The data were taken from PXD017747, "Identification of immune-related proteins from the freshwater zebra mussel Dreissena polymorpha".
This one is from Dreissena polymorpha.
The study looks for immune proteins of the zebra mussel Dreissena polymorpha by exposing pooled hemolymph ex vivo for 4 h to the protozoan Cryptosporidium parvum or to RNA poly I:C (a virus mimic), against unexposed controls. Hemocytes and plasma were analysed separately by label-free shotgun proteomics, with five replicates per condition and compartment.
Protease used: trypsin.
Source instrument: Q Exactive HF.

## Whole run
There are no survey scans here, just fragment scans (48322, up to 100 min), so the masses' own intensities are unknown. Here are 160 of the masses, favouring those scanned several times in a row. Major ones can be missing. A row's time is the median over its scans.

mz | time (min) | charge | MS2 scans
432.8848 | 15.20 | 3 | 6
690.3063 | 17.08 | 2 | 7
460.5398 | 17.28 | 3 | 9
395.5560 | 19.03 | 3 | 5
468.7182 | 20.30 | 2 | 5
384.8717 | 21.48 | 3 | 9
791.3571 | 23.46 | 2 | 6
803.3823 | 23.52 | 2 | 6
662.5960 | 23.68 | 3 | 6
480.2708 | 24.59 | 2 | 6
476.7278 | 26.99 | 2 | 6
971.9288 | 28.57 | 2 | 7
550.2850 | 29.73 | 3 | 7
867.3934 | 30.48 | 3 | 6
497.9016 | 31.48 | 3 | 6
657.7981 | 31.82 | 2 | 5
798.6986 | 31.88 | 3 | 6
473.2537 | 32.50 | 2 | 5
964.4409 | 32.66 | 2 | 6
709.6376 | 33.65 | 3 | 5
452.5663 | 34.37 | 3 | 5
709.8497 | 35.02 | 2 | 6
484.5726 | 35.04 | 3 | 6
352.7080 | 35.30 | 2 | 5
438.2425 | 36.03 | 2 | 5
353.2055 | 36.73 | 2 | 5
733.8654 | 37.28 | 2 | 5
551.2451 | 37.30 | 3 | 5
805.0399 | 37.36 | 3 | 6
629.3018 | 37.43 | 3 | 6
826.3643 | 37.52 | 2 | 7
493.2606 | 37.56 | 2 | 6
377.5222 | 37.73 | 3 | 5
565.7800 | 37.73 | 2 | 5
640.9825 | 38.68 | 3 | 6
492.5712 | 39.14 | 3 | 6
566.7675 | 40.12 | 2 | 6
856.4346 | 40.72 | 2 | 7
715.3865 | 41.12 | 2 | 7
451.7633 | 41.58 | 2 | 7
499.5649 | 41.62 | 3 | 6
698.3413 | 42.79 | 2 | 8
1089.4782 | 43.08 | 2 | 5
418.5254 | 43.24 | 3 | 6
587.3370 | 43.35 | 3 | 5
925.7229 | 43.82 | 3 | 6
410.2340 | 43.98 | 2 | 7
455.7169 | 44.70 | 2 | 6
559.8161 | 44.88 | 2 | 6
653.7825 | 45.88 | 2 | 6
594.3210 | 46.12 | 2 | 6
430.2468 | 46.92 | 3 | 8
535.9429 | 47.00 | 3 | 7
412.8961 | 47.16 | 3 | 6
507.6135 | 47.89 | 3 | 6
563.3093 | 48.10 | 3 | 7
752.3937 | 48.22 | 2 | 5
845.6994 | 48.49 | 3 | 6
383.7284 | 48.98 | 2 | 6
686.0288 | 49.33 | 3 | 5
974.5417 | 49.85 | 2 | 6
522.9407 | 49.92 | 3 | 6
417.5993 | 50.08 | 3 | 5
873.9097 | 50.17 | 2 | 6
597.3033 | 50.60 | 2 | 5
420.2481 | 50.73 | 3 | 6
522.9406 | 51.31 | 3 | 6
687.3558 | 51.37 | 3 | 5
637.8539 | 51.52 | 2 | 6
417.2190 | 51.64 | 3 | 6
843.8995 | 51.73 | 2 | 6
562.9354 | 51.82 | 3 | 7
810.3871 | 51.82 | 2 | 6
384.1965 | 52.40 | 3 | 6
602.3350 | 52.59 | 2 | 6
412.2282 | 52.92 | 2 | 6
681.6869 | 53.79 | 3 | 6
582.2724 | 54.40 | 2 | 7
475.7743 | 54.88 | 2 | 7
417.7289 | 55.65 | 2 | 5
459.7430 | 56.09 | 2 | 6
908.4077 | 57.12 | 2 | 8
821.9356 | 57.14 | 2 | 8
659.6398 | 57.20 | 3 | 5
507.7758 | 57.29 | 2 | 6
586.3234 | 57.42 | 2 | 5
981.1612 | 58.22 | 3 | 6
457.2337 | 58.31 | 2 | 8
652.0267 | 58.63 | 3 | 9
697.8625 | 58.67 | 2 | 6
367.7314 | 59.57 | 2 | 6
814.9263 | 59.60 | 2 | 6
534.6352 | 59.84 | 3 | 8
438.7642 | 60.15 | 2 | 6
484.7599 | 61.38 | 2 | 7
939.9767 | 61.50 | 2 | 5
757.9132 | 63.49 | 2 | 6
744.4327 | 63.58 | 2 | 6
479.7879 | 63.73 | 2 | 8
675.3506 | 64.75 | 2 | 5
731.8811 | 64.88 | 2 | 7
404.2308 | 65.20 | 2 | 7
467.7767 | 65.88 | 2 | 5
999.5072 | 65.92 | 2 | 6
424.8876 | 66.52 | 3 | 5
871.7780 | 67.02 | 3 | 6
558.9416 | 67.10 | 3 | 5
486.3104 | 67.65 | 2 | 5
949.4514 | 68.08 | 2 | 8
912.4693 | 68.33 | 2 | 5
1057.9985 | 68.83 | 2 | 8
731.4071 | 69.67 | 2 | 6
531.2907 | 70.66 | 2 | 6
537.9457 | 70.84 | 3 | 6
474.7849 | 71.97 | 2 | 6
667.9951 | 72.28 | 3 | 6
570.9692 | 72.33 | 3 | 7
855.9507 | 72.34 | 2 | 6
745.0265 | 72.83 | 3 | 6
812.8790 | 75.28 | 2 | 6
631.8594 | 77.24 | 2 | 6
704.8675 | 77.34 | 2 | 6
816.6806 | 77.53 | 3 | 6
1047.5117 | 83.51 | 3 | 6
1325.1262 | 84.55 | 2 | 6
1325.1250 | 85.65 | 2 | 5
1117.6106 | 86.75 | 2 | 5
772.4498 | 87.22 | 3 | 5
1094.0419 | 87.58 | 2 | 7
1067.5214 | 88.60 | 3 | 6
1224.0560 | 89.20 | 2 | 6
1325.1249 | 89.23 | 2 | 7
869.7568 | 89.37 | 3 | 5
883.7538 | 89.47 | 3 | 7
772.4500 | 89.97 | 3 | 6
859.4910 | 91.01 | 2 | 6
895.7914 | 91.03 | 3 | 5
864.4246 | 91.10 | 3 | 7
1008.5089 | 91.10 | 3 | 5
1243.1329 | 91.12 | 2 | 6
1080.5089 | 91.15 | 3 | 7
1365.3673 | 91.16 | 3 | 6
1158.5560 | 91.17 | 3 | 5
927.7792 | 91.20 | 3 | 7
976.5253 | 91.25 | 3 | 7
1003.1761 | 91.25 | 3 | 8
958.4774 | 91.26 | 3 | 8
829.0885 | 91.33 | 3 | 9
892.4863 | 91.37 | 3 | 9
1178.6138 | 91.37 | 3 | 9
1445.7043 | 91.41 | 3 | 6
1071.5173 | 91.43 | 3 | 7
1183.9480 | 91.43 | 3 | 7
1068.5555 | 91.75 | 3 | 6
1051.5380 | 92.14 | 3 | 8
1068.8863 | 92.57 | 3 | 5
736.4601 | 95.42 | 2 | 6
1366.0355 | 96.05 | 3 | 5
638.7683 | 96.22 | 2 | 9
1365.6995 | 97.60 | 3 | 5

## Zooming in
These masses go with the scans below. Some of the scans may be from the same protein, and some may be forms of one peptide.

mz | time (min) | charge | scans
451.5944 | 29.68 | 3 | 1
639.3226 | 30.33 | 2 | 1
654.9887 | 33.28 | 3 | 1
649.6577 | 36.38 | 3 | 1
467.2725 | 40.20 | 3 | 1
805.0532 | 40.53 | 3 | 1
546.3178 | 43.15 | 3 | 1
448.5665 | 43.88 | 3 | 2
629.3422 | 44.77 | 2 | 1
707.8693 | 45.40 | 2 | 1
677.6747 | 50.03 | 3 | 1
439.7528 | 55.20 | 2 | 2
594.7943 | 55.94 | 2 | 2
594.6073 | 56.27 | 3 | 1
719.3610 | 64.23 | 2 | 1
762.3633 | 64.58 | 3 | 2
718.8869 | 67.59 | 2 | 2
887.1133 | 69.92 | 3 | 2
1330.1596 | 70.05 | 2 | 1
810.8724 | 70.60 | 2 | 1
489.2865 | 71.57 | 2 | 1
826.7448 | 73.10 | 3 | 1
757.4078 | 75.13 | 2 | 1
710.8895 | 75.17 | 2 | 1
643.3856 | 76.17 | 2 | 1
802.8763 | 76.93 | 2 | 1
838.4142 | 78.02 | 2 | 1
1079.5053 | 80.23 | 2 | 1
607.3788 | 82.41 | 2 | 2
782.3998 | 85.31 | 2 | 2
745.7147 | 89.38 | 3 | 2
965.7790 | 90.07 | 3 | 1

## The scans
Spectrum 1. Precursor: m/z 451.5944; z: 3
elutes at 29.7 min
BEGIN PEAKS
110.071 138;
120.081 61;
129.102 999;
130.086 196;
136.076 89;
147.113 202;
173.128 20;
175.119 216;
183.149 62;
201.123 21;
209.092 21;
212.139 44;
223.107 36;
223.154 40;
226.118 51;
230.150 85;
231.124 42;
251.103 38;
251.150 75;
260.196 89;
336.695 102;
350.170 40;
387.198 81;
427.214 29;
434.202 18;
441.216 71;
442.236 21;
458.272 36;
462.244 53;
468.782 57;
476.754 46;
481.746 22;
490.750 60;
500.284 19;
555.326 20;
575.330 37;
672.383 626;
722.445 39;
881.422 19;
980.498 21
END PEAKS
Identified fragments:
147.113 y1 +K
260.196 y2 +L
722.445 y6
555.326 y9^2+ +HLH
881.422 b7
441.216 b7^2+
980.498 b8 +V
490.750 b8^2+
129.102 y1-H2O
130.086 y1-NH3
226.118 b2-H2O
481.746 b8-H2O^2+
350.170 internal-SYV
110.071 immonium H
136.076 immonium Y
Ranked matches:
1. DKHLHSYVILK	99%
Source protein: ADF-H domain-containing protein (DPMN_051335, A0A9D4CIT1)

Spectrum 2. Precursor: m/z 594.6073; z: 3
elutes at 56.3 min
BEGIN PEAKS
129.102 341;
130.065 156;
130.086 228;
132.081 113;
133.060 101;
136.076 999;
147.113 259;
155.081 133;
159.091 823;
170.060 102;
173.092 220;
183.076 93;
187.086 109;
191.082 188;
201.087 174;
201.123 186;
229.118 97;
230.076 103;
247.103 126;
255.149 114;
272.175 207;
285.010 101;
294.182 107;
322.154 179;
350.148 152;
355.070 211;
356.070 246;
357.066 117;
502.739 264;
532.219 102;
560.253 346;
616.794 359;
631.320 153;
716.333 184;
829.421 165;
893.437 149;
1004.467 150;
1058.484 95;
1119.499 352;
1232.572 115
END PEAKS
Identified fragments:
147.113 y1 +K
631.320 y6
1004.467 y9 +C[Carbamidomethyl]GR
502.739 y9^2+
1119.499 y10 +D
560.253 y10^2+
1232.572 y11 +I
616.794 y11^2+
201.087 b2 +EA
129.102 y1-H2O
130.086 y1-NH3
183.076 b2-H2O
532.219 b4-H2O
173.092 a2
155.081 internal-PG
201.123 internal-ID-CO
229.118 internal-ID
322.154 internal-YW-CO
350.148 internal-YW
136.076 immonium Y
159.091 immonium W
Ranked matches:
1. EAYWIDC[Carbamidomethyl]GRPGGSWK	90%
Source protein: lysozyme (DPMN_110550, A0A9D4KC82)

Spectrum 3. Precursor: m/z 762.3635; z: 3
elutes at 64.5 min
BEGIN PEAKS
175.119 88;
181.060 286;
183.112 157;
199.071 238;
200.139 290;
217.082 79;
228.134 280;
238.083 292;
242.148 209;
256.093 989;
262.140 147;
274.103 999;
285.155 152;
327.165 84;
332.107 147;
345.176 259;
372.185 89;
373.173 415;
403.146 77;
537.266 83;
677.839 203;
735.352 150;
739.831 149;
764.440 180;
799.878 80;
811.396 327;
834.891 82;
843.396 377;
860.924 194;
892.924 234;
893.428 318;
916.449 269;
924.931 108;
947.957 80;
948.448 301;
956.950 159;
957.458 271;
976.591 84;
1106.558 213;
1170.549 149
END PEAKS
Identified fragments:
262.140 y2 +DK
537.266 y4 +M[Oxidation]K
1170.549 y9
677.839 y11^2+ +AI
735.352 y12^2+ +D
799.878 y13^2+ +E
843.396 y14^2+ +S
892.924 y15^2+ +V
956.950 y16^2+ +Q
217.082 b2 +[Acetyl]-SS
274.103 b3 +G
373.173 b4 +V
1106.558 y9-CH4SO
811.396 y14-CH4SO^2+
834.891 y14-NH3^2+
860.924 y15-CH4SO^2+
947.957 y16-H2O^2+
948.448 y16-NH3^2+
199.071 b2-H2O
256.093 b3-H2O
345.176 a4
200.139 internal-VQ-CO
228.134 internal-VQ
285.155 internal-GVQ
332.107 internal-SED
372.185 internal-SGVQ
403.146 internal-SEDA
893.428 y15^2+ isotope
957.458 y16^2+ isotope
Ranked matches:
1. [Acetyl]-SSGVQVSEDAINTFRDM[Oxidation]KDK	99%
Source protein: ADF-H domain-containing protein (DPMN_051335, A0A9D4CIT1)

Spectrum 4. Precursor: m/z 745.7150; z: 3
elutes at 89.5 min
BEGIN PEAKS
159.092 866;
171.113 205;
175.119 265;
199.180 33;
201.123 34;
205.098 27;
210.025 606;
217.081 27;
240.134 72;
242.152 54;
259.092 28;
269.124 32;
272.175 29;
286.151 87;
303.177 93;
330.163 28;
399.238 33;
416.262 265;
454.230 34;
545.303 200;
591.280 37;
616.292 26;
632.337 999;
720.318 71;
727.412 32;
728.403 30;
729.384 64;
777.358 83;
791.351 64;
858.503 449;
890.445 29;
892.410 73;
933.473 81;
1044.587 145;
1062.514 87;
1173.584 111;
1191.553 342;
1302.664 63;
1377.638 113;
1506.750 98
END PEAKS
Identified fragments:
175.119 y1 +R
303.177 y2 +Q
416.262 y3 +L
545.303 y4 +E
632.337 y5 +S
858.503 y7 +LL
1044.587 y8 +W
1302.664 y10 +EE
1506.750 y12 +GF
171.113 b2 +GL
729.384 b7
933.473 b9 +GF
1062.514 b10 +E
1191.553 b11 +E
1377.638 b12 +W
286.151 y2-NH3
399.238 y3-NH3
727.412 y6-H2O
728.403 y6-NH3
454.230 b5-H2O
201.123 internal-LS
205.098 internal-GF
217.081 internal-SE
242.152 internal-LQ
259.092 internal-EE
159.092 immonium W
Ranked matches:
1. GLETAEKGFEEWLLSELQR	99%
Source protein: F-actin cross-linking protein (DPMN_090261, A0A9D4KXE1)

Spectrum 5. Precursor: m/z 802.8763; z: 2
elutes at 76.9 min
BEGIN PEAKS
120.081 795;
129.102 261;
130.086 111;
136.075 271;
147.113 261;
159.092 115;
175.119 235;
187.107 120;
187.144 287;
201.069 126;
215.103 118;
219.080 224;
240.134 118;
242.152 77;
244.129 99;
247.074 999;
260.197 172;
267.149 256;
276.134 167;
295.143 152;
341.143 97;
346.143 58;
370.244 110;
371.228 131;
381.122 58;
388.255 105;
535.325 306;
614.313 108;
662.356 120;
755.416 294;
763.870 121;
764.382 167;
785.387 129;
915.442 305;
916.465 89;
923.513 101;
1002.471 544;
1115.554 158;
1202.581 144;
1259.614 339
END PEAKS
Identified fragments:
147.113 y1 +K
260.197 y2 +I
388.255 y3 +Q
535.325 y4 +F
755.416 y6 +GY
915.442 y7 +C[Carbamidomethyl]
1002.471 y8 +S
1115.554 y9 +L
1202.581 y10 +S
1259.614 y11 +G
247.074 b2 +MD
346.143 b3 +V
129.102 y1-H2O
130.086 y1-NH3
370.244 y3-H2O
371.228 y3-NH3
219.080 a2
187.107 internal-DV-CO
215.103 internal-DV
242.152 internal-QI
244.129 internal-VGS
276.134 internal-FQ
381.122 internal-C[Carbamidomethyl]GY
120.081 immonium F
136.075 immonium Y
Ranked matches:
1. MDVGSLSC[Carbamidomethyl]GYFQIK	99%
Source protein: lysozyme (DPMN_110550, A0A9D4KC82)

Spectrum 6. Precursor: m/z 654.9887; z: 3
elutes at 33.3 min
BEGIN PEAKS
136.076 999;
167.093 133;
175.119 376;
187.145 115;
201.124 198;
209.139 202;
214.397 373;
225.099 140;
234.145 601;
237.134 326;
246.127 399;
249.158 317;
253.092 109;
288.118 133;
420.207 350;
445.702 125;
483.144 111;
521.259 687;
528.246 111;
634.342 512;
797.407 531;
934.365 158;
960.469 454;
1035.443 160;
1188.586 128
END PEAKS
Identified fragments:
234.145 y2 +SK
420.207 y4 +GE
521.259 y5 +T
634.342 y6 +I
797.407 y7 +Y
960.469 y8 +Y
1188.586 y10 +DI
445.702 b7^2+
288.118 internal-TGE
136.076 immonium Y
Ranked matches:
1. M[Oxidation]KENQKDIYYITGESK	99%
Source protein: Histidine kinase/HSP90-like ATPase domain-containing protein (DPMN_094843, A0A9D4L5F0)

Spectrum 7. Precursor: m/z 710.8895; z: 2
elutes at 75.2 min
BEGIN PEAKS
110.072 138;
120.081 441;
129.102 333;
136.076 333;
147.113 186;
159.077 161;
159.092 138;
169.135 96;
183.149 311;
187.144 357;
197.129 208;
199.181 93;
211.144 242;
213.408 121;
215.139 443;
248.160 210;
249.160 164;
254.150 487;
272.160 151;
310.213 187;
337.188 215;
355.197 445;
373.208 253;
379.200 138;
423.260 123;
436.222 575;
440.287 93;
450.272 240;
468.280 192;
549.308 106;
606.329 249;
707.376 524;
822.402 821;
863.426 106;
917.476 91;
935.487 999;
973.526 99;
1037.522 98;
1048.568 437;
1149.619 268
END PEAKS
Identified fragments:
147.113 y1 +K
248.160 y2 +T
379.200 y3 +M
436.222 y4 +G
549.308 y5 +I
606.329 y6 +G
707.376 y7 +T
822.402 y8 +D
935.487 y9 +I
1048.568 y10 +L
1149.619 y11 +T
159.077 b2 +GT
272.160 b3 +L
373.208 b4 +T
129.102 y1-H2O
917.476 y9-H2O
254.150 b3-H2O
355.197 b4-H2O
468.280 b5-H2O
187.144 internal-TL-CO
197.129 internal-TL-H2O
215.139 internal-TL
Ranked matches:
1. GTLTLIDTGIGMTK	99%
Source protein: Histidine kinase/HSP90-like ATPase domain-containing protein (DPMN_094843, A0A9D4L5F0)

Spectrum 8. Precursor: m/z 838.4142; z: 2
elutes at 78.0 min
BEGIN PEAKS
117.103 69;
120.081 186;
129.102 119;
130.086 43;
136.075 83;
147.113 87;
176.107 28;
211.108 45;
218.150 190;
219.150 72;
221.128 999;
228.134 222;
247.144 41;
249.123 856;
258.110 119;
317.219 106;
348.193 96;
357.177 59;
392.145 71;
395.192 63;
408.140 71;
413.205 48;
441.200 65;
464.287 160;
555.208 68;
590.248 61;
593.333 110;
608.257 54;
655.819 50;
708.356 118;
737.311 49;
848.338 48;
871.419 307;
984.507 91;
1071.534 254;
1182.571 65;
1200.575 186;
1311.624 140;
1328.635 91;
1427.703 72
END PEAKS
Identified fragments:
147.113 y1 +K
218.150 y2 +A
317.219 y3 +V
464.287 y4 +F
593.333 y5 +E
708.356 y6 +D
871.419 y7 +Y
984.507 y8 +I
1071.534 y9 +S
1200.575 y10 +E
1328.635 y11 +Q
1427.703 y12 +V
249.123 b2 +TF
348.193 b3 +V
129.102 y1-H2O
130.086 y1-NH3
1182.571 y10-H2O
655.819 y11-H2O^2+
221.128 a2
219.150 internal-FV-CO
228.134 internal-VQ
247.144 internal-FV
258.110 internal-QE
357.177 internal-VQE
392.145 internal-DEF
408.140 internal-YDE
555.208 internal-YDEF
120.081 immonium F
136.075 immonium Y
Ranked matches:
1. TFVQESIYDEFVAK	99%
Source protein: Omega-crystallin (DPMN_137936, A0A9D4G6D6)

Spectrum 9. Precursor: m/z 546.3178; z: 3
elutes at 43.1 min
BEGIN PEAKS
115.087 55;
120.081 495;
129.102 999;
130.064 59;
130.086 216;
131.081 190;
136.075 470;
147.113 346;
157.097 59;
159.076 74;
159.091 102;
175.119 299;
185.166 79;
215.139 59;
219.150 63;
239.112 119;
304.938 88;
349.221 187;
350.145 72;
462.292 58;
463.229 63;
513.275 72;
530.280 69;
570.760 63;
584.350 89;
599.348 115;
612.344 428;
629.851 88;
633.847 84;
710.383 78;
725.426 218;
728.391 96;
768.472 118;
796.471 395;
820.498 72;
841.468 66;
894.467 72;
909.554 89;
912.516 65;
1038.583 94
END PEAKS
Identified fragments:
147.113 y1 +K
462.292 y4 +TLT
599.348 y5 +H
728.391 y6 +E
841.468 y7 +L
912.516 y8 +A
612.344 b5
725.426 b6 +L
796.471 b7 +A
909.554 b8 +L
1038.583 b9 +E
129.102 y1-H2O
130.086 y1-NH3
710.383 y6-H2O
629.851 b11-H2O^2+
185.166 a2
584.350 a5
768.472 a7
513.275 internal-LRNE
Ranked matches:
1. VLRNELALEHTLTK	99%
Source protein: C1q domain-containing protein (DPMN_141410, A0A9D4G9X7)

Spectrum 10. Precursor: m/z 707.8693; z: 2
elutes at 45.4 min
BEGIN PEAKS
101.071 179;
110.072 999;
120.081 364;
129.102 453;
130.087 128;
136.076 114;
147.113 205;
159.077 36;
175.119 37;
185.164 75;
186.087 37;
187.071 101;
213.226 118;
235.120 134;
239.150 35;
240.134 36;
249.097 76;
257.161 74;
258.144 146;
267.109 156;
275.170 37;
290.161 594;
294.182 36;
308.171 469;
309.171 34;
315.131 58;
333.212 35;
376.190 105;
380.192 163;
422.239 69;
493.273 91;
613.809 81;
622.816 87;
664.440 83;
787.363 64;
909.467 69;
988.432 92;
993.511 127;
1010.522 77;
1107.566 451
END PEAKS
Identified fragments: none
Ranked matches: no reliable match

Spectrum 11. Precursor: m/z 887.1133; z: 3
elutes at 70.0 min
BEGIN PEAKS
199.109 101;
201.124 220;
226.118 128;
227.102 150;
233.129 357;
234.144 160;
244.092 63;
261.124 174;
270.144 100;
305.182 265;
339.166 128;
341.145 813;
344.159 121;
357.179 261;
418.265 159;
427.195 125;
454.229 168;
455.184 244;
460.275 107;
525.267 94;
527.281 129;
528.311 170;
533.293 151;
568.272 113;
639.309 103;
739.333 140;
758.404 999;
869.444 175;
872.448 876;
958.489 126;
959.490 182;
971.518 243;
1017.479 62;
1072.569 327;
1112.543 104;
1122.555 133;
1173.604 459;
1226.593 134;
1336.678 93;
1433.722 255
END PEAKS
Identified fragments:
234.144 y2 +SK
305.182 y3 +A
418.265 y4 +I
533.293 y5 +D
758.404 y7 +PQ
872.448 y8 +N
971.518 y9 +V
1072.569 y10 +T
1173.604 y11 +T
1336.678 y12 +Y
1433.722 y13 +P
201.124 b2 +LS
1112.543 b11
1226.593 b12 +N
270.144 b3-H2O
357.179 b4-H2O
527.281 b6-H2O
869.444 b9-NH3
199.109 internal-PE-CO
226.118 internal-PQ
227.102 internal-PE
233.129 internal-PY-CO
244.092 internal-EN
261.124 internal-PY
341.145 internal-NPE
454.229 internal-PQDI
525.267 internal-PQDIA
Ranked matches:
1. LSSSIGINNPENPYTTVNPQDIASK	99%
Source protein: F-actin cross-linking protein (DPMN_090261, A0A9D4KXE1)

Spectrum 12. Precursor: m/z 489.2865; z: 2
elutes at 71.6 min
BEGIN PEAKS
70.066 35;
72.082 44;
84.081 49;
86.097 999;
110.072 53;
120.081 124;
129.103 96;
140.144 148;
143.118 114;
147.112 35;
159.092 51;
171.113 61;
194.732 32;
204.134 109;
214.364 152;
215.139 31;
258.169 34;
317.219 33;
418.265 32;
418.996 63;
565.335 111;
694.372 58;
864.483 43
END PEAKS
Identified fragments:
147.112 y1 +K
204.134 y2 +G
317.219 y3 +I
418.265 y4 +T
565.335 y5 +F
694.372 y6 +E
864.483 y8 +GL
171.113 b2 +LG
129.103 y1-H2O
143.118 a2
215.139 internal-TI
84.081 immonium K-NH3
86.097 immonium L/I
120.081 immonium F
Ranked matches:
1. LGLEFTIGK	99%
Source protein: ATP citrate synthase (DPMN_063159, A0A9D4CAR3)

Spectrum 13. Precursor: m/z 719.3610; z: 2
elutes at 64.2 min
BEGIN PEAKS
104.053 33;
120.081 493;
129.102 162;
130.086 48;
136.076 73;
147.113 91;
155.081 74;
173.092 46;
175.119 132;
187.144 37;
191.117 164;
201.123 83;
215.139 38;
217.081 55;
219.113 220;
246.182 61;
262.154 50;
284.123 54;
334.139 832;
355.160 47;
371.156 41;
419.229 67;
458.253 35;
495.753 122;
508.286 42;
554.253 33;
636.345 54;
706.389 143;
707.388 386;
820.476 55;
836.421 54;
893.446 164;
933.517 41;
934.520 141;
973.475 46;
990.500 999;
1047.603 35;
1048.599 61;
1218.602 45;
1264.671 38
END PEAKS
Identified fragments:
175.119 y1 +R
508.286 y4 +AYV
636.345 y5 +Q
707.388 y6 +A
836.421 y7 +E
893.446 y8 +G
990.500 y9 +P
495.753 y9^2+
1218.602 y11 +DL
219.113 b2 +FA
334.139 b3 +D
973.475 y9-NH3
191.117 a2
155.081 internal-PG
284.123 internal-PGE
355.160 internal-PGEA
554.253 internal-PGEAQA
120.081 immonium F
136.076 immonium Y
Ranked matches:
1. FADLPGEAQAYVR isolated at M+1	99%
Source protein: Adenylosuccinate synthetase (DPMN_101528, A0A9D4R8E1)

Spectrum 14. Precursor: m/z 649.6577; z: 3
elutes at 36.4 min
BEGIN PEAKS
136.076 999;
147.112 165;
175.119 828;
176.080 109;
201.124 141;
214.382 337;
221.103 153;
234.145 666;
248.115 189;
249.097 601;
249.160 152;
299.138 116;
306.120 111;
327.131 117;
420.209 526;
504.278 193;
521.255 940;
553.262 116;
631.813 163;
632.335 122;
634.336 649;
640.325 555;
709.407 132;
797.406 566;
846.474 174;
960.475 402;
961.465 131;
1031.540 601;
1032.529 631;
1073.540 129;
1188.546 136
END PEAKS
Compared with scan 6, this peptide measures about 15.99 Da lighter. The peaks in common include that scan's y2, y4, y5, y6, y7 and y8.
Identified fragments:
147.112 y1 +K
234.145 y2 +S
420.209 y4 +GE
521.255 y5 +T
634.336 y6 +I
797.406 y7 +Y
960.475 y8 +Y
1073.540 y9 +I
299.138 internal-YY-CO
327.131 internal-YY
136.076 immonium Y
Ranked matches:
1. MKENQKDIYYITGESK	99%
Source protein: Histidine kinase/HSP90-like ATPase domain-containing protein (DPMN_094843, A0A9D4L5F0)

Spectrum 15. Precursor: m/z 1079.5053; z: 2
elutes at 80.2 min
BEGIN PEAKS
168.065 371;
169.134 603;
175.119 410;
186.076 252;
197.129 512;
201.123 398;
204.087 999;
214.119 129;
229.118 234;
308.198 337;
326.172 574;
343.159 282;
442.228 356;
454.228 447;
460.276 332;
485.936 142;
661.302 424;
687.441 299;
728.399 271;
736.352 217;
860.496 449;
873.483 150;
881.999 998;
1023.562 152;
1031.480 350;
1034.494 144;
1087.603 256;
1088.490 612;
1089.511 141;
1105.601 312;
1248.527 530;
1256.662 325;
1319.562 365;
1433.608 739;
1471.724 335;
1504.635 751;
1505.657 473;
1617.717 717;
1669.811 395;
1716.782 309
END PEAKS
Identified fragments:
175.119 y1 +R
661.302 y5
1031.480 y8 +PC[Carbamidomethyl]I
1088.490 y9 +G
1248.527 y10 +C[Carbamidomethyl]
1319.562 y11 +A
1433.608 y12 +N
1504.635 y13 +A
1617.717 y14 +L
1716.782 y15 +V
229.118 b2 +DI
343.159 b4 +GG
442.228 b5 +V
201.123 a2
214.119 internal-GGV
Ranked matches:
1. DIGGVVLANAC[Carbamidomethyl]GPC[Carbamidomethyl]IGQWDR	90%
Source protein: Aconitate hydratase, mitochondrial (DPMN_035060, A0A9D4RML8)

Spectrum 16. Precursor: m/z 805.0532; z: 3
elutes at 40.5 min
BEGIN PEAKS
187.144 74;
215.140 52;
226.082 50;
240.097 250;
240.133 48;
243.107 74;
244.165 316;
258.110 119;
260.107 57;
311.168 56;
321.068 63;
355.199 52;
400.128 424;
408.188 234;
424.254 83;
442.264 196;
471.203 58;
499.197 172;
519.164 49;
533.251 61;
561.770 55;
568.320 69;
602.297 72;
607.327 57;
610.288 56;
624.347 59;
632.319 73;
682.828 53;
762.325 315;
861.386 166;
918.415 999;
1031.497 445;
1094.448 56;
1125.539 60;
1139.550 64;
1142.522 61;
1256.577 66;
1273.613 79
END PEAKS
Identified fragments:
244.165 y2 +PK
442.264 y4 +PT
602.297 y5 +C[Carbamidomethyl]
762.325 y6 +C[Carbamidomethyl]
861.386 y7 +V
918.415 y8 +G
1031.497 y9 +L
1273.613 y11 +NQ
258.110 b2 +EQ
424.254 y4-H2O
1142.522 y10-NH3
1256.577 y11-NH3
240.097 b2-H2O
400.128 b3-H2O
499.197 b4-H2O
561.770 b10-H2O^2+
682.828 b12-H2O^2+
243.107 internal-NQ
260.107 internal-C[Carbamidomethyl]V
311.168 internal-PVN
321.068 internal-C[Carbamidomethyl]C[Carbamidomethyl]
519.164 internal-C[Carbamidomethyl]C[Carbamidomethyl]PT
Ranked matches:
1. EQC[Carbamidomethyl]VKPVNNANQLGVC[Carbamidomethyl]C[Carbamidomethyl]PTPK	90%
Source protein: Uncharacterized protein (DPMN_108061, A0A9D4K816)

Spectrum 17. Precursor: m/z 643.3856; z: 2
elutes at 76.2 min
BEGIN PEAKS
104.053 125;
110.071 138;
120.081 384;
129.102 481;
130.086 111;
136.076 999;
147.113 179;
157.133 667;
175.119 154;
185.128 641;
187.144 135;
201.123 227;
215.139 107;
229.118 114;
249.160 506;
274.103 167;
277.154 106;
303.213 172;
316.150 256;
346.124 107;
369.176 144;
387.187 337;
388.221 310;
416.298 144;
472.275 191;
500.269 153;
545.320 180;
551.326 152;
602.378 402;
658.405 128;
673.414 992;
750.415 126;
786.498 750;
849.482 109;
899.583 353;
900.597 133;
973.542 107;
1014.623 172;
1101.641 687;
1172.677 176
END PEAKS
Identified fragments:
147.113 y1 +K
303.213 y2 +R
416.298 y3 +I
602.378 y4 +W
673.414 y5 +A
786.498 y6 +L
899.583 y7 +L
1101.641 y9 +SD
551.326 y9^2+
1172.677 y10 +A
185.128 b2 +LA
387.187 b4 +SD
500.269 b5 +L
129.102 y1-H2O
130.086 y1-NH3
369.176 b4-H2O
157.133 a2
472.275 a5
201.123 internal-DL-CO
229.118 internal-DL
274.103 internal-ASD
316.150 internal-SDL
Ranked matches:
1. LASDLLAWIRK	99%
Source protein: F-actin cross-linking protein (DPMN_090261, A0A9D4KXE1)

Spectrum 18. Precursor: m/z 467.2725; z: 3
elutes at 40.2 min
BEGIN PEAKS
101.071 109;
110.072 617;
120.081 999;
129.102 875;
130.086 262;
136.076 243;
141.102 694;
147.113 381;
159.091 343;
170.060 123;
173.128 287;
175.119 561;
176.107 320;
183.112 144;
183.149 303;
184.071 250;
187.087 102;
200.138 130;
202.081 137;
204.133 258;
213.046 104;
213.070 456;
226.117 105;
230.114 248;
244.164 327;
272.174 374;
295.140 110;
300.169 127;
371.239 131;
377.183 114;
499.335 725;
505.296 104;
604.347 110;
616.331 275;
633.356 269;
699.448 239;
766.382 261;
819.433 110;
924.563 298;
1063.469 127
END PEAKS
Identified fragments: none
Ranked matches: no reliable match

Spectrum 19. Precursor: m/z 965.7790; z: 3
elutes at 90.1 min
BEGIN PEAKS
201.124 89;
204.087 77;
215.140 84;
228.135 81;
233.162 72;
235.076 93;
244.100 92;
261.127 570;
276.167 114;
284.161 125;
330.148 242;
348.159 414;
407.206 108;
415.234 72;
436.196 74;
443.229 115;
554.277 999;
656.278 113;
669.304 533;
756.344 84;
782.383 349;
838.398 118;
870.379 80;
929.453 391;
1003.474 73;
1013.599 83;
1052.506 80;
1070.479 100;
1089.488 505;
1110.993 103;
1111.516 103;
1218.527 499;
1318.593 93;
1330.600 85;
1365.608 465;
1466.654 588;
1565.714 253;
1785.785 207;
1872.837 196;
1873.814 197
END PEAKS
Identified fragments:
276.167 y2 +TR
407.206 y3 +M
554.277 y4 +F
669.304 y5 +D
782.383 y6 +L
929.453 y7 +F
1089.488 y8 +C[Carbamidomethyl]
1218.527 y9 +E
1365.608 y10 +F
1466.654 y11 +T
1565.714 y12 +V
1785.785 y14 +GY
1872.837 y15 +S
1110.993 y18^2+ +PNH
261.127 b2 +IM[Oxidation]
348.159 b3 +S
1330.600 b12
284.161 b3-CH4SO
330.148 b3-H2O
443.229 b4-H2O
201.124 internal-SI
235.076 internal-M[Oxidation]S
436.196 internal-PNHS
656.278 internal-PNHSGY
Ranked matches:
1. IM[Oxidation]SIVDPNHSGYVTFEC[Carbamidomethyl]FLDFMTR	99%
Source protein: F-actin cross-linking protein (DPMN_090261, A0A9D4KXE1)

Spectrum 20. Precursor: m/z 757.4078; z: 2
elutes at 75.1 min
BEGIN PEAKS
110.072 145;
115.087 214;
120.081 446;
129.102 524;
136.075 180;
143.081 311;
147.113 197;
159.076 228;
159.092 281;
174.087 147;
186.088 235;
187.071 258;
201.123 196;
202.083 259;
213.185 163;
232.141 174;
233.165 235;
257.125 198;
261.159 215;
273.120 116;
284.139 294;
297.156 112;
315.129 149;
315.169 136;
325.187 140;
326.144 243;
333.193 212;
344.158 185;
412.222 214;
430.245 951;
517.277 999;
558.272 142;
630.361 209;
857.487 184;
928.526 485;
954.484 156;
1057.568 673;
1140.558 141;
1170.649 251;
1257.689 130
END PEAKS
Identified fragments:
147.113 y1 +K
333.193 y2 +W
430.245 y3 +P
517.277 y4 +S
630.361 y5 +I
857.487 y7 +NL
928.526 y8 +A
1057.568 y9 +E
1170.649 y10 +L
1257.689 y11 +S
143.081 b2 +AA
257.125 b3 +N
344.158 b4 +S
129.102 y1-H2O
326.144 b4-H2O
115.087 a2
174.087 internal-NS-CO
186.088 internal-AN
201.123 internal-SL
202.083 internal-NS
273.120 internal-ANS
284.139 internal-PW
297.156 internal-NSL-H2O
315.129 internal-EAN
315.169 internal-NSL
159.092 immonium W
Ranked matches:
1. AANSLEANLISPWK	99%
Source protein: Uncharacterized protein (DPMN_105043, A0A9D4HAV9)

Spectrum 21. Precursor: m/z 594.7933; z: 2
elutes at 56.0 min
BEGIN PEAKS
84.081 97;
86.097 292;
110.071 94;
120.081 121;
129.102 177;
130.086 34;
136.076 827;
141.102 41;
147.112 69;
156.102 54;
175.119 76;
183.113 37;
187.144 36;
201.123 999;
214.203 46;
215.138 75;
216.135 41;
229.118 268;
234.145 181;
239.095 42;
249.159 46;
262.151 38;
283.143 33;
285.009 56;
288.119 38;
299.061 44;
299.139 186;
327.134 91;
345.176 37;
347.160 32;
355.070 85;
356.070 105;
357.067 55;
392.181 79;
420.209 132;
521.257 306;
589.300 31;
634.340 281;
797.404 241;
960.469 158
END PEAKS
Relative to scan 14, this peptide measures about 758.38 Da lighter. Recurring here: scan 14's y1, y2, y4, y5, y6, y7 and y8.
Identified fragments:
147.112 y1 +K
234.145 y2 +S
420.209 y4 +GE
521.257 y5 +T
634.340 y6 +I
797.404 y7 +Y
960.469 y8 +Y
229.118 b2 +DI
392.181 b3 +Y
129.102 y1-H2O
130.086 y1-NH3
216.135 y2-H2O
345.176 y3-H2O
201.123 a2
187.144 internal-IT-CO
215.138 internal-IT
288.119 internal-TGE
299.139 internal-YY-CO
327.134 internal-YY
84.081 immonium K-NH3
86.097 immonium L/I
136.076 immonium Y
Ranked matches:
1. DIYYITGESK	99%
Source protein: Histidine kinase/HSP90-like ATPase domain-containing protein (DPMN_094843, A0A9D4L5F0)

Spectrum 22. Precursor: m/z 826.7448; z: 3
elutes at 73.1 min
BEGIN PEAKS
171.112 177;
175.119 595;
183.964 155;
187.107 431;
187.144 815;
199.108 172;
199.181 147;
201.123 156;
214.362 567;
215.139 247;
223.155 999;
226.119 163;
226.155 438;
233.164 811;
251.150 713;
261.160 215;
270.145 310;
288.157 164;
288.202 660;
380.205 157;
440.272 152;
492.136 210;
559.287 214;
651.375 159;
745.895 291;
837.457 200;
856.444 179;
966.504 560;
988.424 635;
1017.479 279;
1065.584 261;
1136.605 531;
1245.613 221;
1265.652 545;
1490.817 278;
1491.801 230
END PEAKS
Identified fragments:
175.119 y1 +R
288.202 y2 +I
651.375 y5 +YTV
837.457 y6 +W
966.504 y7 +E
1065.584 y8 +V
1136.605 y9 +A
1265.652 y10 +E
1490.817 y12 +PK
745.895 y12^2+
251.150 b2 +HI
988.424 b8
380.205 b3-H2O
223.155 a2
171.112 internal-AV
187.107 internal-VS
201.123 internal-TV
226.155 internal-PK
233.164 internal-IF-CO
261.160 internal-IF
492.136 internal-SC[Carbamidomethyl]ED
Ranked matches:
1. HIFVSC[Carbamidomethyl]EDPKEAVEWYTVIR	99%
Source protein: Uncharacterized protein (DPMN_026635, A0A9D4LRI0)

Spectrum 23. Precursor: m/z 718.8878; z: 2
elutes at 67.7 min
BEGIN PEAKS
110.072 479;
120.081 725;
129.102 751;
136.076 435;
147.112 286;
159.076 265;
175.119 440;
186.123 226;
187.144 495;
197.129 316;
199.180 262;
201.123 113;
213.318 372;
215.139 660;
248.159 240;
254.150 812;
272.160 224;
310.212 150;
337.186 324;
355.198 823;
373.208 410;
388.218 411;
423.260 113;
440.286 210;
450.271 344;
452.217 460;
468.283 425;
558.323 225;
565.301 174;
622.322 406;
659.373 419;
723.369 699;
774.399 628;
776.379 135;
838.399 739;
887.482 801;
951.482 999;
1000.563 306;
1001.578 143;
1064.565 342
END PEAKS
Compared with scan 7, this peptide measures about 16.00 Da heavier. The peaks in common include scan 7's b2, b3, b4, y1 and y2. Shifted by that mass: that scan's y4 to 452.217, y5 to 565.301, y6 to 622.322, y7 to 723.369, y8 to 838.399.
Identified fragments:
147.112 y1 +K
248.159 y2 +T
452.217 y4 +GM[Oxidation]
565.301 y5 +I
622.322 y6 +G
723.369 y7 +T
838.399 y8 +D
951.482 y9 +I
1064.565 y10 +L
159.076 b2 +GT
272.160 b3 +L
373.208 b4 +T
129.102 y1-H2O
388.218 y4-CH4SO
558.323 y6-CH4SO
659.373 y7-CH4SO
774.399 y8-CH4SO
887.482 y9-CH4SO
1000.563 y10-CH4SO
254.150 b3-H2O
355.198 b4-H2O
468.283 b5-H2O
187.144 internal-TL-CO
197.129 internal-TL-H2O
215.139 internal-TL
Ranked matches:
1. GTLTLIDTGIGM[Oxidation]TK	99%
Source protein: Histidine kinase/HSP90-like ATPase domain-containing protein (DPMN_094843, A0A9D4L5F0)

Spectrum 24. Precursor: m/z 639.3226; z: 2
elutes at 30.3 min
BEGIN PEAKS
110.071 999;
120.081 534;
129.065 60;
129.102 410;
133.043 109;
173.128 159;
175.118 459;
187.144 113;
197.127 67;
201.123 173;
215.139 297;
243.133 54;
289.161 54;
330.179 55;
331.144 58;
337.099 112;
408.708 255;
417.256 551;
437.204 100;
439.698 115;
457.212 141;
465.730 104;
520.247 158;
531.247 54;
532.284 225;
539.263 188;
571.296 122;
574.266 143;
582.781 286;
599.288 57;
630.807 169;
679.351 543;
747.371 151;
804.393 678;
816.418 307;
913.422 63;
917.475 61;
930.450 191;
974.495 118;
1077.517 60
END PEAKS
Identified fragments:
175.118 y1 +R
289.161 y2 +N
417.256 y3 +K
532.284 y4 +D
679.351 y5 +F
816.418 y6 +H
408.708 y6^2+
930.450 y7 +N
465.730 y7^2+
1077.517 y8 +F
539.263 y8^2+
582.781 y9^2+ +S
201.123 b2 +LS
599.288 b5 +FNH
913.422 y7-NH3
457.212 y7-NH3^2+
574.266 y9-NH3^2+
330.179 b3-H2O
173.128 a2
571.296 a5
630.807 prec-NH3^2+
110.071 immonium H
120.081 immonium F
Ranked matches:
1. LSFNHFDKNR	99%
Source protein: F-actin cross-linking protein (DPMN_090261, A0A9D4KXE1)

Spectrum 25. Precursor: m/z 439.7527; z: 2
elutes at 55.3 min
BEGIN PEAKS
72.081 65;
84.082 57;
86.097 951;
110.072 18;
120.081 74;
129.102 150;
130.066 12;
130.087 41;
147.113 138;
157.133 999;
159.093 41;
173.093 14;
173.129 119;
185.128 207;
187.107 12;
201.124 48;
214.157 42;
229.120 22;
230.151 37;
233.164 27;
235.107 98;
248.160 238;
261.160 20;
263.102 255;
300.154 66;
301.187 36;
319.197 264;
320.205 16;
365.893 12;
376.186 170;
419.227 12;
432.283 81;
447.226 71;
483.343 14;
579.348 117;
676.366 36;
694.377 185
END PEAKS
Identified fragments:
147.113 y1 +K
248.160 y2 +T
319.197 y3 +A
432.283 y4 +I
579.348 y5 +F
694.377 y6 +D
185.128 b2 +AL
300.154 b3 +D
447.226 b4 +F
129.102 y1-H2O
130.087 y1-NH3
230.151 y2-H2O
301.187 y3-H2O
676.366 y6-H2O
157.133 a2
419.227 a4
173.093 internal-AT
201.124 internal-LD-CO
229.120 internal-LD
233.164 internal-FI-CO
235.107 internal-DF-CO
261.160 internal-FI
263.102 internal-DF
376.186 internal-LDF
84.082 immonium K-NH3
86.097 immonium L/I
120.081 immonium F
Ranked matches:
1. ALDFIATK	99%
Source protein: F-actin cross-linking protein (DPMN_090261, A0A9D4KXE1)

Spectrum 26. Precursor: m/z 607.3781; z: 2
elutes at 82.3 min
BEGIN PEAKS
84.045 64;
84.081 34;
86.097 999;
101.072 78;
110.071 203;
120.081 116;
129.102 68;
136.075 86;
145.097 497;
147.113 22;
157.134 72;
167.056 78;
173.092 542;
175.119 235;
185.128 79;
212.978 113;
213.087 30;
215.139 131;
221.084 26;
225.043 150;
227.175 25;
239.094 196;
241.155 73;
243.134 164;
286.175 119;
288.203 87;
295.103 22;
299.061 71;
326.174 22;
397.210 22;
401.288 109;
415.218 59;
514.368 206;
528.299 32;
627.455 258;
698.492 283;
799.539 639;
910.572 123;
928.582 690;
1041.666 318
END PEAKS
Identified fragments:
175.119 y1 +R
288.203 y2 +L
401.288 y3 +L
514.368 y4 +L
627.455 y5 +I
698.492 y6 +A
799.539 y7 +T
928.582 y8 +E
1041.666 y9 +I
173.092 b2 +TA
286.175 b3 +I
415.218 b4 +E
910.572 y8-H2O
397.210 b4-H2O
145.097 a2
157.134 internal-AI-CO
185.128 internal-AI
215.139 internal-IE-CO
227.175 internal-IL
243.134 internal-IE
84.045 immonium E-H2O
86.097 immonium L/I
Ranked matches:
1. TAIETAILLLR	99%
Source protein: T-complex protein 1 subunit gamma (DPMN_107594, A0A9D4K767)

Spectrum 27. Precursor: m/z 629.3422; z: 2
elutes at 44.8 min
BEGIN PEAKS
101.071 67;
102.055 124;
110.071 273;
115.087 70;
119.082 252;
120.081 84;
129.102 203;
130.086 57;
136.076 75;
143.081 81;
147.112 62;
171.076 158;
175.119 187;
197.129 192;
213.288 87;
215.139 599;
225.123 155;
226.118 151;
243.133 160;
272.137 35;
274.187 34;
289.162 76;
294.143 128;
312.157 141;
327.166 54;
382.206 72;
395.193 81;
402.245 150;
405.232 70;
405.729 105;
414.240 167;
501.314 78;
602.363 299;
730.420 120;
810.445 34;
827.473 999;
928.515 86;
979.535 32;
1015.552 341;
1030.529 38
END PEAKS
Identified fragments:
175.119 y1 +R
289.162 y2 +N
402.245 y3 +I
501.314 y4 +V
602.363 y5 +T
730.420 y6 +Q
827.473 y7 +P
414.240 y7^2+
928.515 y8 +T
1015.552 y9 +S
243.133 b2 +EL
272.137 y2-NH3
810.445 y7-NH3
405.232 y7-H2O^2+
405.729 y7-NH3^2+
225.123 b2-H2O
312.157 b3-H2O
102.055 a1
215.139 a2
226.118 internal-PQ
327.166 internal-TPQ
101.071 immonium Q
Ranked matches:
1. ELSTPQTVINR	99%
Source protein: Sushi, von Willebrand factor type A, EGF and pentraxin domain-containing protein 1 (DPMN_153634, A0A9D4FP90)

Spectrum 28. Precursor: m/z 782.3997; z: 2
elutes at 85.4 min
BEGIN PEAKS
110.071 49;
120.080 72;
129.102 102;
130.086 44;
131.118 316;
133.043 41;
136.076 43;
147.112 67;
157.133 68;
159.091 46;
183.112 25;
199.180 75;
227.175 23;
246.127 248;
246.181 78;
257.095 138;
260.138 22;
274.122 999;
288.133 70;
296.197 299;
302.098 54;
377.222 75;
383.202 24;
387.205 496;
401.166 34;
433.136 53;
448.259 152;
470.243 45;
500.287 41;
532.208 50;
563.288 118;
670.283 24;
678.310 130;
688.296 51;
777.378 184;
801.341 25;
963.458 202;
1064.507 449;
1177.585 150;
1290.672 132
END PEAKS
Identified fragments:
147.112 y1 +K
246.181 y2 +V
377.222 y3 +M
448.259 y4 +A
563.288 y5 +D
678.310 y6 +D
777.378 y7 +V
963.458 y8 +W
1064.507 y9 +T
1177.585 y10 +I
1290.672 y11 +L
274.122 b2 +LC[Carbamidomethyl]
387.205 b3 +L
500.287 b4 +I
129.102 y1-H2O
130.086 y1-NH3
246.127 a2
199.180 internal-LI-CO
227.175 internal-LI
260.138 internal-TW-CO
288.133 internal-TW
302.098 internal-DDA
401.166 internal-VDDA
433.136 internal-DDAM
133.043 immonium C(cam)
159.091 immonium W
Ranked matches:
1. LC[Carbamidomethyl]LITWVDDAMVK	99%
Source protein: ADF-H domain-containing protein (DPMN_051335, A0A9D4CIT1)

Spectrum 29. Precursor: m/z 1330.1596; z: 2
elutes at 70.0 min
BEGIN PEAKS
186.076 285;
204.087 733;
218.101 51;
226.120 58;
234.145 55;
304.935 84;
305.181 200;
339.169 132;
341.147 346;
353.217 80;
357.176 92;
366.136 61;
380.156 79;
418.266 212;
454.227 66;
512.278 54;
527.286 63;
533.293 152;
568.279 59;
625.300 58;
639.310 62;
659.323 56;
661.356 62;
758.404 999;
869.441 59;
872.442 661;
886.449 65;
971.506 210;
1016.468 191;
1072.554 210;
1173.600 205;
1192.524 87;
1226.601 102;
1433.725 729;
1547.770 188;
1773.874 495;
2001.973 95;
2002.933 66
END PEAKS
The same neutral mass as scan 11, at another charge and at about the same time. The peaks in common include scan 11's y4, y5, y7, y8, y9, y10, y11 and y13.
Identified fragments:
234.145 y2 +SK
305.181 y3 +A
418.266 y4 +I
533.293 y5 +D
661.356 y6 +Q
758.404 y7 +P
872.442 y8 +N
971.506 y9 +V
1072.554 y10 +T
1173.600 y11 +T
1433.725 y13 +PY
1547.770 y14 +N
1773.874 y16 +PE
2001.973 y18 +NN
886.449 b9
1226.601 b12 +PEN
357.176 b4-H2O
527.286 b6-H2O
869.441 b9-NH3
226.120 internal-PQ
341.147 internal-NPE
454.227 internal-PQDI
Ranked matches:
1. LSSSIGINNPENPYTTVNPQDIASK	99%
Source protein: F-actin cross-linking protein (DPMN_090261, A0A9D4KXE1)

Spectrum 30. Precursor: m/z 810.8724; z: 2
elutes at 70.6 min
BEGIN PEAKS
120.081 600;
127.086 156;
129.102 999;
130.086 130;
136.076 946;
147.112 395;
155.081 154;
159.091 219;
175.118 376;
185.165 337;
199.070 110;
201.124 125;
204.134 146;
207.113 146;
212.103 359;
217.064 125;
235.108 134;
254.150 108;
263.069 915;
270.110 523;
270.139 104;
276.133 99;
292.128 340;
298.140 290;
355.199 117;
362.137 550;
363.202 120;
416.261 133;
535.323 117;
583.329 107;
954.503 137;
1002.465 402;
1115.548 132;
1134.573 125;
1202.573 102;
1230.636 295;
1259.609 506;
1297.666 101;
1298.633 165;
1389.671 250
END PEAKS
Compared with scan 5, this peptide measures about 15.99 Da heavier. Recurring here: scan 5's y1, y4, y8, y9, y10 and y11. Shifted by that mass: scan 5's b2 to 263.069, b3 to 362.137.
Identified fragments:
147.112 y1 +K
535.323 y4 +FQI
1002.465 y8
1115.548 y9 +L
1202.573 y10 +S
1259.609 y11 +G
263.069 b2 +M[Oxidation]D
362.137 b3 +V
129.102 y1-H2O
130.086 y1-NH3
199.070 b2-CH4SO
298.140 b3-CH4SO
201.124 internal-SL
276.133 internal-FQ
120.081 immonium F
136.076 immonium Y
Ranked matches:
1. M[Oxidation]DVGSLSC[Carbamidomethyl]GYFQIK	99%
Source protein: lysozyme (DPMN_110550, A0A9D4KC82)

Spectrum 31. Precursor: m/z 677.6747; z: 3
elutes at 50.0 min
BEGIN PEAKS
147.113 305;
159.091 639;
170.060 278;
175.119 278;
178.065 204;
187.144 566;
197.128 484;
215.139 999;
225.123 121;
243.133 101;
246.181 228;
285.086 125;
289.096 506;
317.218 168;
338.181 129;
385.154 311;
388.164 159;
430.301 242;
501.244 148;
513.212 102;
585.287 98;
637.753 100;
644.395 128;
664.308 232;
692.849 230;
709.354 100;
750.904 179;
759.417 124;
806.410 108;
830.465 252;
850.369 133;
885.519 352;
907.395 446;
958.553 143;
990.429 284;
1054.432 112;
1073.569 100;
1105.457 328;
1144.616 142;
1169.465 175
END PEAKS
Identified fragments:
147.113 y1 +K
246.181 y2 +V
317.218 y3 +A
430.301 y4 +L
644.395 y6 +VD
759.417 y7 +D
830.465 y8 +A
958.553 y9 +K
1073.569 y10 +D
1144.616 y11 +A
750.904 y14^2+ +VQE
243.133 b2 +EI
692.849 y13-NH3^2+
806.410 y15-NH3^2+
225.123 b2-H2O
385.154 b3-H2O
513.212 b4-H2O
215.139 a2
289.096 internal-C[Carbamidomethyl]Q
388.164 internal-C[Carbamidomethyl]QV
501.244 internal-IC[Carbamidomethyl]QV
Ranked matches:
1. EIC[Carbamidomethyl]QVQEADKADVDLAVK	99%
Source protein: Omega-crystallin (DPMN_137936, A0A9D4G6D6)

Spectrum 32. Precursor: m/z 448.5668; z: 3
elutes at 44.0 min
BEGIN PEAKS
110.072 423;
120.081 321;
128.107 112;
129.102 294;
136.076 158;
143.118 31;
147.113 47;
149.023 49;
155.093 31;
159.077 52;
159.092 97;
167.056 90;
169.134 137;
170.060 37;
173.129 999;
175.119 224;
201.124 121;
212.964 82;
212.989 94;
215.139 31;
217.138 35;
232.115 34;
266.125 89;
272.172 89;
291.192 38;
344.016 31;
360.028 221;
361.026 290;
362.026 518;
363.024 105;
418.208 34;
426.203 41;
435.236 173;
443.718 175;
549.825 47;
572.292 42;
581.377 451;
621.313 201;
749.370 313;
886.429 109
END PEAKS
Identified fragments:
175.119 y1 +R
435.236 y3 +PY
621.313 y4 +W
749.370 y5 +Q
886.429 y6 +H
443.718 y6^2+
572.292 y9^2+ +TGV
201.124 b2 +SI
418.208 y3-NH3
173.129 a2
159.077 internal-TG
215.139 internal-IT
266.125 internal-HQ
110.072 immonium H
136.076 immonium Y
159.092 immonium W
Ranked matches:
1. SITGVHQWPYR	99%
Source protein: T-complex protein 1 subunit gamma (DPMN_107594, A0A9D4K767)

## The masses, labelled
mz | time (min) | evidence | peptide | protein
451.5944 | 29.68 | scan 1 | DKHLHSYVILK | ADF-H domain-containing protein (A0A9D4CIT1)
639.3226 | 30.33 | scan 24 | LSFNHFDKNR | F-actin cross-linking protein (A0A9D4KXE1)
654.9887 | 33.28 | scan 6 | M[Oxidation]KENQKDIYYITGESK | Histidine kinase/HSP90-like ATPase domain-containing protein (A0A9D4L5F0)
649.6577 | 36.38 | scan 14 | MKENQKDIYYITGESK | Histidine kinase/HSP90-like ATPase domain-containing protein (A0A9D4L5F0)
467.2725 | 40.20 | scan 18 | unknown | -
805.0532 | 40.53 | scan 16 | EQC[Carbamidomethyl]VKPVNNANQLGVC[Carbamidomethyl]C[Carbamidomethyl]PTPK | Uncharacterized protein (A0A9D4K816)
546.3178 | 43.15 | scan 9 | VLRNELALEHTLTK | C1q domain-containing protein (A0A9D4G9X7)
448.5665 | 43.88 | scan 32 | SITGVHQWPYR | T-complex protein 1 subunit gamma (A0A9D4K767)
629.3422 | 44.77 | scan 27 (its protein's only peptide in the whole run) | ELSTPQTVINR | Sushi, von Willebrand factor type A, EGF and pentraxin domain-containing protein 1 (A0A9D4FP90) (rests on one peptide)
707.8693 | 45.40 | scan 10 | unknown | -
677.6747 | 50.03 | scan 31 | EIC[Carbamidomethyl]QVQEADKADVDLAVK | Omega-crystallin (A0A9D4G6D6)
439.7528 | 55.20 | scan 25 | ALDFIATK | F-actin cross-linking protein (A0A9D4KXE1)
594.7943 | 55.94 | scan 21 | DIYYITGESK | Histidine kinase/HSP90-like ATPase domain-containing protein (A0A9D4L5F0)
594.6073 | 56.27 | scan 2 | EAYWIDC[Carbamidomethyl]GRPGGSWK | lysozyme (A0A9D4KC82)
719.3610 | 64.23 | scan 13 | FADLPGEAQAYVR isolated at M+1 | Adenylosuccinate synthetase (A0A9D4R8E1)
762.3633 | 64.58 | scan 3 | [Acetyl]-SSGVQVSEDAINTFRDM[Oxidation]KDK | ADF-H domain-containing protein (A0A9D4CIT1)
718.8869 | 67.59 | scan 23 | GTLTLIDTGIGM[Oxidation]TK | Histidine kinase/HSP90-like ATPase domain-containing protein (A0A9D4L5F0)
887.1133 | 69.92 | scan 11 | LSSSIGINNPENPYTTVNPQDIASK | F-actin cross-linking protein (A0A9D4KXE1)
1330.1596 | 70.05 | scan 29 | LSSSIGINNPENPYTTVNPQDIASK | F-actin cross-linking protein (A0A9D4KXE1)
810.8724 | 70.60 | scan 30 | M[Oxidation]DVGSLSC[Carbamidomethyl]GYFQIK | lysozyme (A0A9D4KC82)
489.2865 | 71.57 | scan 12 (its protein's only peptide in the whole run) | LGLEFTIGK | ATP citrate synthase (A0A9D4CAR3) (rests on one peptide)
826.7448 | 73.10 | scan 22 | HIFVSC[Carbamidomethyl]EDPKEAVEWYTVIR | Uncharacterized protein (A0A9D4LRI0)
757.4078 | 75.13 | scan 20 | AANSLEANLISPWK | Uncharacterized protein (A0A9D4HAV9)
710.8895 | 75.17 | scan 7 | GTLTLIDTGIGMTK | Histidine kinase/HSP90-like ATPase domain-containing protein (A0A9D4L5F0)
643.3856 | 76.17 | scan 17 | LASDLLAWIRK | F-actin cross-linking protein (A0A9D4KXE1)
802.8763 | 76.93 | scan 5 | MDVGSLSC[Carbamidomethyl]GYFQIK | lysozyme (A0A9D4KC82)
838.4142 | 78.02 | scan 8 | TFVQESIYDEFVAK | Omega-crystallin (A0A9D4G6D6)
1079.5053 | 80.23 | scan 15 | DIGGVVLANAC[Carbamidomethyl]GPC[Carbamidomethyl]IGQWDR | Aconitate hydratase, mitochondrial (A0A9D4RML8)
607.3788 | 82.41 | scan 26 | TAIETAILLLR | T-complex protein 1 subunit gamma (A0A9D4K767)
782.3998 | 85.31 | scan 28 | LC[Carbamidomethyl]LITWVDDAMVK | ADF-H domain-containing protein (A0A9D4CIT1)
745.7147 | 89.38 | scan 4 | GLETAEKGFEEWLLSELQR | F-actin cross-linking protein (A0A9D4KXE1)
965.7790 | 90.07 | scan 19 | IM[Oxidation]SIVDPNHSGYVTFEC[Carbamidomethyl]FLDFMTR | F-actin cross-linking protein (A0A9D4KXE1)

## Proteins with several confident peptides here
- Scans 1, 3 and 28: 3 peptides of ADF-H domain-containing protein (DPMN_051335, A0A9D4CIT1). These scans cover residues 2-30 and 85-97 of its 144 residues.
- Scans 2, 5 and 30: 2 peptides of lysozyme (DPMN_110550, A0A9D4KC82). These scans cover residues 65-93 of its 159 residues.
- Scans 4, 11, 17, 19, 24, 25 and 29: 6 peptides of F-actin cross-linking protein (DPMN_090261, A0A9D4KXE1). These scans cover residues 95-102, 281-291, 369-387, 577-601, 751-760 and 793-816 of its 927 residues.
- Scans 6, 7, 14, 21 and 23: 3 peptides of Histidine kinase/HSP90-like ATPase domain-containing protein (DPMN_094843, A0A9D4L5F0). These scans cover residues 81-94 and 474-489 of its 724 residues.
- Scans 8 and 31: 2 peptides of Omega-crystallin (DPMN_137936, A0A9D4G6D6). These scans cover residues 40-57 and 300-313 of its 492 residues.
- Scans 26 and 32: 2 peptides of T-complex protein 1 subunit gamma (DPMN_107594, A0A9D4K767). These scans cover residues 428-438 and 508-518 of its 554 residues.